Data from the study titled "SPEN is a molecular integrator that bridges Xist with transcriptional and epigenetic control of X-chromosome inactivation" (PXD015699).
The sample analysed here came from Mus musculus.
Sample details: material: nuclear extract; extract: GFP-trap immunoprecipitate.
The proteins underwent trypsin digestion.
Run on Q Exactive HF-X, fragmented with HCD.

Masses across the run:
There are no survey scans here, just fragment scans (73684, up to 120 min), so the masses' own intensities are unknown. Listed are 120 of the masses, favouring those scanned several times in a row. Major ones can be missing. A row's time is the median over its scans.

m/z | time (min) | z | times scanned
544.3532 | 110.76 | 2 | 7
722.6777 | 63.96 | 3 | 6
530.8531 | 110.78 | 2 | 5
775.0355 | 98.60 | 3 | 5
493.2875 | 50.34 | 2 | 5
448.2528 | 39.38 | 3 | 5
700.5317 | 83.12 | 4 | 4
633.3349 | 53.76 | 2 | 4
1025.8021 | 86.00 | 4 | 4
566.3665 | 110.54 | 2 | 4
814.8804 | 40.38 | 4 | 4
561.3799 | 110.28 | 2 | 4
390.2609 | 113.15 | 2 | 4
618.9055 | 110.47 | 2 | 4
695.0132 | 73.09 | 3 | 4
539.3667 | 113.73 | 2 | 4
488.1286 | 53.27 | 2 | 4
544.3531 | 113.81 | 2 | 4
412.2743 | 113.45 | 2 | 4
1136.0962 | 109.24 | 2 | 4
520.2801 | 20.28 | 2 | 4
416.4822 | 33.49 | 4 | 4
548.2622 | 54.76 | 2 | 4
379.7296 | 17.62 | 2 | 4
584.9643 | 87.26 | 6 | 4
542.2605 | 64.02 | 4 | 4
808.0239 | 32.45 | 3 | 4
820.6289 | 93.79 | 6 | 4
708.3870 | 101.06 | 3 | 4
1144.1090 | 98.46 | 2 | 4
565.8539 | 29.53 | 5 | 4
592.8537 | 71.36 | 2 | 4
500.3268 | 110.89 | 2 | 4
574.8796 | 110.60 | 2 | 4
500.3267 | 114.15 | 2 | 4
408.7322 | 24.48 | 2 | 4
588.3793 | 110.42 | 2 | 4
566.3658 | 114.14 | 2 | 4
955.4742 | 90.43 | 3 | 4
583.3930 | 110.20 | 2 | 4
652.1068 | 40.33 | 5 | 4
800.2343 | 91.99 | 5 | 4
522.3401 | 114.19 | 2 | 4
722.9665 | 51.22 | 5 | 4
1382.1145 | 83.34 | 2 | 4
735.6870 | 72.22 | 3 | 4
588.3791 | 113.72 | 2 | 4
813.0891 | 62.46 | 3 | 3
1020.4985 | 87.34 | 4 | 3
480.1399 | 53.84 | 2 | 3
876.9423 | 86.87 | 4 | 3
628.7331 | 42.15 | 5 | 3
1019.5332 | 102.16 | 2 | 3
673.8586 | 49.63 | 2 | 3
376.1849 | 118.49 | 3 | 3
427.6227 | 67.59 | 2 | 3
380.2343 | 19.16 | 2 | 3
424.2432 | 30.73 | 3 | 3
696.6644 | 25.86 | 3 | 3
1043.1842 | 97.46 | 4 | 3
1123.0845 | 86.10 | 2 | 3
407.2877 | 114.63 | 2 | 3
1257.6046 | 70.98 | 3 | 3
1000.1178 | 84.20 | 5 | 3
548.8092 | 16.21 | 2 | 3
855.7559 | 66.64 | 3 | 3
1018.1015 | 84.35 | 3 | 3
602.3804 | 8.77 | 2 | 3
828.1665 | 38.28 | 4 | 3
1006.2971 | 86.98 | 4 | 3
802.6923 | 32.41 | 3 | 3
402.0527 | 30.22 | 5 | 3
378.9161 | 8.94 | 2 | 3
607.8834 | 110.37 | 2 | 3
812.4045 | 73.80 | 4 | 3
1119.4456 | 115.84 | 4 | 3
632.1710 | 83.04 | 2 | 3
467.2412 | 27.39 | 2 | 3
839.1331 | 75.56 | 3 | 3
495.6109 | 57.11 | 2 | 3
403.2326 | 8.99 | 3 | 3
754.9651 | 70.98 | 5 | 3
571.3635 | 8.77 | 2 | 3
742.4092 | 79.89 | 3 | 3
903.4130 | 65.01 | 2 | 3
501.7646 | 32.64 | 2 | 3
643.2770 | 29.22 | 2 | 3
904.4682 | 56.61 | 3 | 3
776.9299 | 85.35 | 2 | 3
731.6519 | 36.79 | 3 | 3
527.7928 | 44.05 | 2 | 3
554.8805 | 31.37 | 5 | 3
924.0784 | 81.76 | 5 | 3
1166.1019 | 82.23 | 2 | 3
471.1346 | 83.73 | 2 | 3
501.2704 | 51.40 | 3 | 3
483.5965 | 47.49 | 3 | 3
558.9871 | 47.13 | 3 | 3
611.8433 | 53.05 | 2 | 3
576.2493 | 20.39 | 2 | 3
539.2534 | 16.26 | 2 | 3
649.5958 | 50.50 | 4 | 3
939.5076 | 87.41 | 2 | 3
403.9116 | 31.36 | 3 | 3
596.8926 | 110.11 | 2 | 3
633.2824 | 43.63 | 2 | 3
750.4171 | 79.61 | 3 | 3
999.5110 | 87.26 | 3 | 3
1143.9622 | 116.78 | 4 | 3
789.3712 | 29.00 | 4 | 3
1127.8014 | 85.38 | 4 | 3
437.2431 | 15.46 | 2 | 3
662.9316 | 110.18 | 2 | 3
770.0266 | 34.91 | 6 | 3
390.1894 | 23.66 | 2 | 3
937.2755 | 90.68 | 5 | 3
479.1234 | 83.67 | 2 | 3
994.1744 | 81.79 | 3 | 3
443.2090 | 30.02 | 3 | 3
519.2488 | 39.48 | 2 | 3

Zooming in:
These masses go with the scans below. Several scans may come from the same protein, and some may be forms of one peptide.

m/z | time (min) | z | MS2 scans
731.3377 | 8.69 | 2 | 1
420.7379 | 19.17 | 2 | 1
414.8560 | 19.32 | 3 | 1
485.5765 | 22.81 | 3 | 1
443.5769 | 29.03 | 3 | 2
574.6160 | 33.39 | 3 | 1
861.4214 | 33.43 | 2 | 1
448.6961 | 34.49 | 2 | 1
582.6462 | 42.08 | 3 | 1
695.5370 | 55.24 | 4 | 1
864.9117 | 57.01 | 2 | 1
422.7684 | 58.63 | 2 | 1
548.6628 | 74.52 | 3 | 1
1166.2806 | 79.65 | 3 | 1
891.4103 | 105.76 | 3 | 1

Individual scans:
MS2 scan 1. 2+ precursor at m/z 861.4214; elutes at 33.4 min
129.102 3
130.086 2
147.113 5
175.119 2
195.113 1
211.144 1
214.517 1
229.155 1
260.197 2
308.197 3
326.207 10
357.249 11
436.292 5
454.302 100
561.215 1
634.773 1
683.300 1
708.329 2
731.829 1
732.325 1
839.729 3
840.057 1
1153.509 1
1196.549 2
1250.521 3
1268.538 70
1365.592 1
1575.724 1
Best hit: SSQEEVRSYSDPPLK
ID confidence: 90%
Next best: none
From: Heterogeneous nuclear ribonucleoprotein F (Hnrnpf, Q9Z2X1)
Ion assignments: 129.102 (y1-18) | 130.086 (y1-17) | 147.113 (y1) | 195.113 (PP internal) | 211.144 (PL internal) | 260.197 (y2) | 308.197 (PPL internal) | 357.249 (y3) | 436.292 (y4-18) | 454.302 (y4) | 561.215 (b5) | 634.773 (b11(2+)) | 683.300 (b12(2+)) | 731.829 (b13(2+)) | 732.325 (b13(2+) iso1) | 1153.509 (b10) | 1250.521 (b11-18) | 1268.538 (b11) | 1365.592 (b12) | 1575.724 (b14)

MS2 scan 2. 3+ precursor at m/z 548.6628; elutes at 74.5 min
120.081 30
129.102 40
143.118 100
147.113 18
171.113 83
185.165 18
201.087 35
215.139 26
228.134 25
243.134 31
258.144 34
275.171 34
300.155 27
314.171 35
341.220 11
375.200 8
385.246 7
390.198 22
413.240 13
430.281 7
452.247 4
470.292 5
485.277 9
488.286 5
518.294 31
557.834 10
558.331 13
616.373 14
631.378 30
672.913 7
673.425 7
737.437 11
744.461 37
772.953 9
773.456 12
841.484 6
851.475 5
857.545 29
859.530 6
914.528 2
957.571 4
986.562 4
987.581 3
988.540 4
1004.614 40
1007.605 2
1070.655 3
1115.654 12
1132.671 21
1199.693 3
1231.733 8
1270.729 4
Best hit: VAELVQFLLIKDQK
ID confidence: 99%
Next best: none
From: Non-structural maintenance of chromosomes element 3 homolog (Nsmce3, Q9CPR8)
Ion assignments: 120.081 (immonium F) | 129.102 (y1-18) | 143.118 (a2) | 147.113 (y1) | 171.113 (b2) | 201.087 (AE internal) | 215.139 (EL-28 internal) | 228.134 (VQ internal) | 243.134 (EL internal) | 258.144 (y2-17) | 275.171 (y2) | 300.155 (b3) | 314.171 (AEL internal) | 341.220 (LVQ internal) | 375.200 (VQF internal) | 385.246 (a4) | 390.198 (y3) | 413.240 (b4) | 488.286 (LVQF internal) | 518.294 (y4) | 557.834 (y9-18(2+)) | 558.331 (y9-17(2+)) | 616.373 (y10(2+)) | 631.378 (y5) | 672.913 (y11(2+)) | 737.437 (y12(2+)) | 744.461 (y6) | 772.953 (y13(2+)) | 773.456 (y13(2+) iso1) | 857.545 (y7) | 987.581 (y8-17) | 1004.614 (y8) | 1115.654 (y9-17) | 1132.671 (y9) | 1231.733 (y10)

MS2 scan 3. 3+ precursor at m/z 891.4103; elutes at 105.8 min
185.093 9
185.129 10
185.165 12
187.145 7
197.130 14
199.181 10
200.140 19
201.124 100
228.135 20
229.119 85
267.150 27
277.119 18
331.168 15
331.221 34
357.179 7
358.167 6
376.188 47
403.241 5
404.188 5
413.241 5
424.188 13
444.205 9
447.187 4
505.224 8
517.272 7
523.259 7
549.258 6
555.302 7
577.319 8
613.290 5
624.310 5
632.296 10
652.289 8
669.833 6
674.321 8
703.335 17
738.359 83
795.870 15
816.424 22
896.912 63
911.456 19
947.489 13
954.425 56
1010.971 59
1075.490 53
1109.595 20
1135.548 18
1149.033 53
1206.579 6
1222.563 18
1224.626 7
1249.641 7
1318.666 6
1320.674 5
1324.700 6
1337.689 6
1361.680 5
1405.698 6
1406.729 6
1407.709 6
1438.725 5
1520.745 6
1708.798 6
Best hit: DLFFELDAMDHLESFIAECDRR
ID confidence: 99%
Next best: none
From: Putative RNA-binding protein Luc7-like 1 (Luc7l, Q9CYI4)
Ion assignments: 185.129 (IA internal) | 201.124 (a2) | 229.119 (b2) | 277.119 (FE internal) | 331.221 (y2) | 376.188 (b3) | 424.188 (FFE internal) | 523.259 (b4) | 549.258 (y4) | 613.290 (y10(2+)) | 669.833 (y11(2+)) | 738.359 (y12(2+)) | 795.870 (y13(2+)) | 896.912 (y15(2+)) | 954.425 (y16(2+)) | 1010.971 (y17(2+)) | 1075.490 (y18(2+)) | 1149.033 (y19(2+)) | 1222.563 (y20(2+))

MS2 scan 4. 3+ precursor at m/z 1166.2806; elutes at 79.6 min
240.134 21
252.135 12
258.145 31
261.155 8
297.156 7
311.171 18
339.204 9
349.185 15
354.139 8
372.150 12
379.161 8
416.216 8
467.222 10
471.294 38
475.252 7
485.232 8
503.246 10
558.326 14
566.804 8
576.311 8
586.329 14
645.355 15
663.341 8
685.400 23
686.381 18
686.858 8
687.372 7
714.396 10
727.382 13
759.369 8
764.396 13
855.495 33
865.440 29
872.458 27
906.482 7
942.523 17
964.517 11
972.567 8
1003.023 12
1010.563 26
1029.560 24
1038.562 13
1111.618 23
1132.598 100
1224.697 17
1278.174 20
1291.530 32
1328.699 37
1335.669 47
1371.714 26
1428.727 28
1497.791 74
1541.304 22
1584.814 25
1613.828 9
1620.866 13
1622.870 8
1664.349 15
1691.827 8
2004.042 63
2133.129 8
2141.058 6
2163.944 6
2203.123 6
Best hit: GISASSPLQTSIVRPAGLADFGPSSASSPLSSPLNK
ID confidence: 90%
Next best: none
From: Chromatin-remodeling ATPase INO80 (Ino80, Q6ZPV2)
Ion assignments: 240.134 (b3-18) | 258.145 (b3) | 261.155 (y2) | 311.171 (b4-18) | 339.204 (PLQ internal) | 416.216 (b5) | 471.294 (y4) | 475.252 (a6) | 485.232 (b6-18) | 503.246 (b6) | 558.326 (y5) | 645.355 (y6) | 855.495 (y8) | 942.523 (y9) | 1029.560 (y10) | 1278.174 (b27(2+)) | 1328.699 (y27(2+)) | 1371.714 (y14) | 1428.727 (y15) | 1497.791 (y30(2+)) | 1541.304 (y31(2+)) | 1584.814 (y32(2+)) | 1622.870 (b17)

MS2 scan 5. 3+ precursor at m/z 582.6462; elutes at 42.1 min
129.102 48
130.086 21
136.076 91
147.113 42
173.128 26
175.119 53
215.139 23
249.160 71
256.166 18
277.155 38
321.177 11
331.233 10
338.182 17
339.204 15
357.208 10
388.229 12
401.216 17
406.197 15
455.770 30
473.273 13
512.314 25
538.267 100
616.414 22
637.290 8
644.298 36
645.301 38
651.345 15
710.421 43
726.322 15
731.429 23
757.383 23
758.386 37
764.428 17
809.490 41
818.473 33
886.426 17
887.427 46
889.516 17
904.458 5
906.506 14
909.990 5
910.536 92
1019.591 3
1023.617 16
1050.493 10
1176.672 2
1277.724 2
Best hit: SLHMTSSLASDSLIRK
ID confidence: 99%
Next best: none
From: Chromatin-remodeling ATPase INO80 (Ino80, Q6ZPV2)
Ion assignments: 129.102 (y1-18) | 130.086 (y1-17) | 147.113 (y1) | 173.128 (a2) | 338.182 (b3) | 616.414 (y5) | 726.322 (b7-18) | 731.429 (y6) | 818.473 (y7) | 889.516 (y8) | 1176.672 (y11) | 1277.724 (y12)
Likely co-fragmented peptide: AAITVEHLAIK (2+), giving 256.166 (b3) | 331.233 (y3) | 710.421 (y6) | 809.490 (y7) | 906.506 (b9) | 910.536 (y8) | 1019.591 (b10) | 1023.617 (y9)

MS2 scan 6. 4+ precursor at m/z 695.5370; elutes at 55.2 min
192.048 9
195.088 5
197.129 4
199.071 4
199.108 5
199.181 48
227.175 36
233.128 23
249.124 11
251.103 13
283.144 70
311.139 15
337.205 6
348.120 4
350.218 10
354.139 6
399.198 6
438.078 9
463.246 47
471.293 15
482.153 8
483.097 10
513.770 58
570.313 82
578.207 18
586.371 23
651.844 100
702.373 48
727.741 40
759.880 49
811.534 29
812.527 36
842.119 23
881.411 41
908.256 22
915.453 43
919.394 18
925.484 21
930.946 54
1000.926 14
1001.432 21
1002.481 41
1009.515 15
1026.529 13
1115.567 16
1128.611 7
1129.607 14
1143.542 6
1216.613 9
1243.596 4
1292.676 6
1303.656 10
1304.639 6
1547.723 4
Best hit: no peptide assigned
Several fragments fit a peptide of similar m/z: LLVDVDESTLSPEEQKER (3+), giving 227.175 (b2) | 915.453 (y7) | 1002.481 (y8) | 1115.567 (y9) | 1216.613 (y10) | 1303.656 (y11) | 1547.723 (y13)

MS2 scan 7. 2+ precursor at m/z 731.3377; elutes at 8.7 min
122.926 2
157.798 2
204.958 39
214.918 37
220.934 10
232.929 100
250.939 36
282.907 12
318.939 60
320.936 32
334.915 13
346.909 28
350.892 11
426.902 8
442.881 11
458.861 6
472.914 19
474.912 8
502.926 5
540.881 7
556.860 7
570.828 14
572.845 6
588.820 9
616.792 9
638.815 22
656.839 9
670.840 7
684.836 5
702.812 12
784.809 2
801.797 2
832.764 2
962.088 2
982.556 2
Best hit: none found

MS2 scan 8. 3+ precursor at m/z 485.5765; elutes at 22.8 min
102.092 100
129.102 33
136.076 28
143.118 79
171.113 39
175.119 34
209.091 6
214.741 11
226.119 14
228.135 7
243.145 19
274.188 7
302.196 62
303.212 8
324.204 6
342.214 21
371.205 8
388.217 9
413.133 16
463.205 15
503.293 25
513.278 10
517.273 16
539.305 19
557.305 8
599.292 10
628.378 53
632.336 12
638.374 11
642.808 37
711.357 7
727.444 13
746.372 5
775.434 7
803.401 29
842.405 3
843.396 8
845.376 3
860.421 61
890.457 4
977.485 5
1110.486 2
Best hit: AVSGYSDHVVHQR
ID confidence: 99%
Next best: none
From: Chromatin-remodeling ATPase INO80 (Ino80, Q6ZPV2)
Ion assignments: 136.076 (immonium Y) | 143.118 (a2) | 171.113 (b2) | 175.119 (y1) | 388.217 (y6(2+)) | 539.305 (y4) | 599.292 (y10(2+)) | 638.374 (y5) | 642.808 (y11(2+)) | 775.434 (y6) | 890.457 (y7) | 977.485 (y8)

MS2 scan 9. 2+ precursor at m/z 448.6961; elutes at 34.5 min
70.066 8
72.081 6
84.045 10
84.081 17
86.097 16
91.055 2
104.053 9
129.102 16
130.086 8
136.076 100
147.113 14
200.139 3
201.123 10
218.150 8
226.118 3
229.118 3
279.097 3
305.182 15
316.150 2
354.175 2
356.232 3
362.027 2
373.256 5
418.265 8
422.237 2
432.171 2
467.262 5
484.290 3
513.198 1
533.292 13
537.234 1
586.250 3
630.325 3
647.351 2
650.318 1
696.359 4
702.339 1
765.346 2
Best hit: MDLGECTK
ID confidence: 99%
Next best: none
From: Putative RNA-binding protein Luc7-like 1 (Luc7l, Q9CYI4)
Ion assignments: 84.045 (immonium E-18) | 84.081 (immonium K-17) | 86.097 (immonium L/I) | 104.053 (immonium M) | 129.102 (y1-18) | 130.086 (y1-17) | 147.113 (y1) | 537.234 (y5) | 650.318 (y6) | 765.346 (y7)

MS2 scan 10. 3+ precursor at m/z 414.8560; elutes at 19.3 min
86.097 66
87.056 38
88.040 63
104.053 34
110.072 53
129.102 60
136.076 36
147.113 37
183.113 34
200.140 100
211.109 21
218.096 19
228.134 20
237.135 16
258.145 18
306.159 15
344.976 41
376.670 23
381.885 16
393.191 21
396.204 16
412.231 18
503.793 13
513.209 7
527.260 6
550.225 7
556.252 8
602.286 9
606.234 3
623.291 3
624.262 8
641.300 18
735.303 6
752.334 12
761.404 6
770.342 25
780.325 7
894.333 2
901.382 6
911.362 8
Best hit: NLNMENDHQK
ID confidence: 99%
Next best: none
From: Protein BEX1 (Bex1, Q9R224)
Ion assignments: 86.097 (immonium L/I) | 87.056 (a1) | 88.040 (immonium D) | 104.053 (immonium M) | 110.072 (immonium H) | 129.102 (y1-18) | 147.113 (y1) | 200.140 (a2) | 211.109 (b2-17) | 228.134 (b2) | 258.145 (y2-17) | 376.670 (y6-18(2+)) | 412.231 (y3) | 527.260 (y4) | 556.252 (y9-17(2+)) | 623.291 (y5-18) | 641.300 (y5) | 752.334 (y6-18) | 770.342 (y6) | 901.382 (y7)

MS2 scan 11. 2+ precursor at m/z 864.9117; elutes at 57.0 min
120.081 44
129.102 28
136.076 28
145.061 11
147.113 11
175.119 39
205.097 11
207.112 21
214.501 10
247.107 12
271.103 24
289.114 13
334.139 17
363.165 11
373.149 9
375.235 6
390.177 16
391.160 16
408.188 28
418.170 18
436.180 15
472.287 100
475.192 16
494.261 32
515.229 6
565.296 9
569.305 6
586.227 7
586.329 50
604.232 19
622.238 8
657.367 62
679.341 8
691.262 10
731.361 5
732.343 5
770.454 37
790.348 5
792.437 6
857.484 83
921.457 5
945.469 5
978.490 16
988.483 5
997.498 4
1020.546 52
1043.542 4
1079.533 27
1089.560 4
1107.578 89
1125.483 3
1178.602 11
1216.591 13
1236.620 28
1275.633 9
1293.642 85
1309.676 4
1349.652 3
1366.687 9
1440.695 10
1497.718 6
Best hit: SGSGFGESYSLANPSIR
ID confidence: 99%
Next best: none
From: Chromatin-remodeling ATPase INO80 (Ino80, Q6ZPV2)
Ion assignments: 120.081 (immonium F) | 136.076 (immonium Y) | 145.061 (b2) | 175.119 (y1) | 205.097 (GF internal) | 271.103 (b4-18) | 289.114 (b4) | 334.139 (FGE internal) | 375.235 (y3) | 391.160 (GFGE internal) | 408.188 (a5) | 418.170 (b5-18) | 436.180 (b5) | 472.287 (y4) | 475.192 (b6-18) | 569.305 (y5-17) | 586.329 (y5) | 604.232 (b7-18) | 657.367 (y6) | 691.262 (b8-18) | 770.454 (y7) | 857.484 (y8) | 1020.546 (y9) | 1089.560 (y10-18) | 1107.578 (y10) | 1125.483 (b12-18) | 1236.620 (y11) | 1275.633 (y12-18) | 1293.642 (y12) | 1497.718 (y14)

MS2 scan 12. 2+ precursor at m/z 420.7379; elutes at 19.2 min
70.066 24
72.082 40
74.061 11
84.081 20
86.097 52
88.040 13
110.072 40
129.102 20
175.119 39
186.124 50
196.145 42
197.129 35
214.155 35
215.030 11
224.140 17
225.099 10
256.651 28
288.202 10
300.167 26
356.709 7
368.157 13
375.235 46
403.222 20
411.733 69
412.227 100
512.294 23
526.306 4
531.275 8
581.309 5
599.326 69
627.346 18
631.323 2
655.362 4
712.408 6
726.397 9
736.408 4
Best hit: QLSHSLR
ID confidence: 99%
Next best: none
From: Protein BEX1 (Bex1, Q9R224) (or a close relative)
Ion assignments: 86.097 (immonium L/I) | 110.072 (immonium H) | 175.119 (y1) | 214.155 (a2) | 224.140 (b2-18) | 225.099 (SH internal) | 256.651 (y4(2+)) | 288.202 (y2) | 300.167 (y5(2+)) | 356.709 (y6(2+)) | 375.235 (y3) | 411.733 (precursor-18(2+)) | 412.227 (precursor-17(2+)) | 512.294 (y4) | 599.326 (y5) | 712.408 (y6)

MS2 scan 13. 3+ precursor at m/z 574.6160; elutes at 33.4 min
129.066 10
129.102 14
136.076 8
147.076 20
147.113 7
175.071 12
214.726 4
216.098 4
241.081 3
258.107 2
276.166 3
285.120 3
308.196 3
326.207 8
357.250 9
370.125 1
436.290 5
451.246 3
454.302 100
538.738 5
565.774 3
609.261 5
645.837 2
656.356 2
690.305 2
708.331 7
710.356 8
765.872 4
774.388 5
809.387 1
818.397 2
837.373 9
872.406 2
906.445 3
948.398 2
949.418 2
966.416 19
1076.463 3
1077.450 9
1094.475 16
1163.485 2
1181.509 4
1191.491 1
The same neutral mass as scan 1, at another charge and at about the same time. Recurring here: scan 1's y1, y3 and y4.
Best hit: SSQEEVRSYSDPPLK
ID confidence: 99%
Next best: none
From: Heterogeneous nuclear ribonucleoprotein F (Hnrnpf, Q9Z2X1)
Ion assignments: 129.102 (y1-18) | 136.076 (immonium Y) | 147.076 (a2) | 147.113 (y1) | 175.071 (b2) | 216.098 (SQ internal) | 258.107 (QE internal) | 276.166 (y5-18(2+)) | 285.120 (b3-18) | 308.196 (PPL internal) | 357.250 (y3) | 436.290 (y4-18) | 454.302 (y4) | 645.837 (y11(2+)) | 656.356 (y6) | 710.356 (y12(2+)) | 765.872 (y13-17(2+)) | 774.388 (y13(2+)) | 809.387 (y14-17(2+))

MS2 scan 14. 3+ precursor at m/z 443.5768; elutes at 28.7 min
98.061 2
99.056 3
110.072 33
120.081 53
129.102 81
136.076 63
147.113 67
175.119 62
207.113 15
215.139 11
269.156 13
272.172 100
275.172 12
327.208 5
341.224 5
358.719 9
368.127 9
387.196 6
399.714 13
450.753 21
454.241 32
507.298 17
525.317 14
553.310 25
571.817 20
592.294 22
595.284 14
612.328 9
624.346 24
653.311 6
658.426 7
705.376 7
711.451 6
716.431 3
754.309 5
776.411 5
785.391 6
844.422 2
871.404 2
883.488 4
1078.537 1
Best hit: REPAVALTSEAGK
ID confidence: 99%
Next best: none
From: Protein BEX1 (Bex1, Q9R224)
Ion assignments: 129.102 (y1-18) | 147.113 (y1) | 275.172 (y3) | 454.241 (b4) | 525.317 (a5) | 553.310 (b5) | 592.294 (y6) | 624.346 (b6) | 705.376 (y7) | 776.411 (y8)

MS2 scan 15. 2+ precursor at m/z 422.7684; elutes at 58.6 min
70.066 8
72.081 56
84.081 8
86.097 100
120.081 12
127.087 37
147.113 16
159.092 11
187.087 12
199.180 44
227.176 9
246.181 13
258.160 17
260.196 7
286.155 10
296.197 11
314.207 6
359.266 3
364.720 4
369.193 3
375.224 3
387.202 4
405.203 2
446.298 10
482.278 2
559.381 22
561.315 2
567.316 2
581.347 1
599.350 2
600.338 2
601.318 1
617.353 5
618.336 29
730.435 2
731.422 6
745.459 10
Best hit: VWLSIVK
ID confidence: 99%
Next best: none
From: Chromatin-remodeling ATPase INO80 (Ino80, Q6ZPV2)
Ion assignments: 72.081 (immonium V) | 84.081 (immonium K-17) | 86.097 (immonium L/I) | 147.113 (y1) | 159.092 (immonium W) | 246.181 (y2) | 258.160 (a2) | 286.155 (b2) | 296.197 (LSI-18 internal) | 314.207 (LSI internal) | 359.266 (y3) | 364.720 (y6-17(2+)) | 369.193 (WLS-18 internal) | 387.202 (WLS internal) | 446.298 (y4) | 559.381 (y5) | 581.347 (b5-18) | 599.350 (b5) | 745.459 (y6)

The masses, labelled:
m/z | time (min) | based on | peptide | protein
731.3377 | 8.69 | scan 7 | unassigned | -
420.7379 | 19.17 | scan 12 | QLSHSLR | Bex1 (or a close relative)
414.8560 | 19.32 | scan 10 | NLNMENDHQK | Bex1
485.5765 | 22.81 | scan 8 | AVSGYSDHVVHQR | Ino80
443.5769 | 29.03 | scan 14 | REPAVALTSEAGK | Bex1
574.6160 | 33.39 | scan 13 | SSQEEVRSYSDPPLK | Hnrnpf
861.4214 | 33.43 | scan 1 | SSQEEVRSYSDPPLK | Hnrnpf
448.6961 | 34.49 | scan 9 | MDLGECTK | Luc7l
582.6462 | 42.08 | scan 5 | SLHMTSSLASDSLIRK | Ino80
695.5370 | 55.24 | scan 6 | unassigned | -
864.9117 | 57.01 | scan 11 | SGSGFGESYSLANPSIR | Ino80
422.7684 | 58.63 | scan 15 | VWLSIVK | Ino80
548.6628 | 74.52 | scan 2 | VAELVQFLLIKDQK | Nsmce3
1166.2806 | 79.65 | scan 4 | GISASSPLQTSIVRPAGLADFGPSSASSPLSSPLNK | Ino80
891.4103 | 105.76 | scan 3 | DLFFELDAMDHLESFIAECDRR | Luc7l

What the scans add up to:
- Scans 3 and 9: 2 peptides of Putative RNA-binding protein Luc7-like 1 (Luc7l, Q9CYI4). These scans cover residues 54-61 and 79-100 of its 371 residues.
- Scans 4, 5, 8, 11 and 15: 5 peptides of Chromatin-remodeling ATPase INO80 (Ino80, Q6ZPV2). These scans cover residues 282-288, 489-505, 982-994, 1488-1523 and 1533-1548 of its 1559 residues.
- Scans 10, 12 and 14: 3 peptides of Protein BEX1 (Bex1, Q9R224). These scans cover residues 10-19, 33-45 and 103-109 of its 128 residues. 1 of the peptides could also come from a close relative.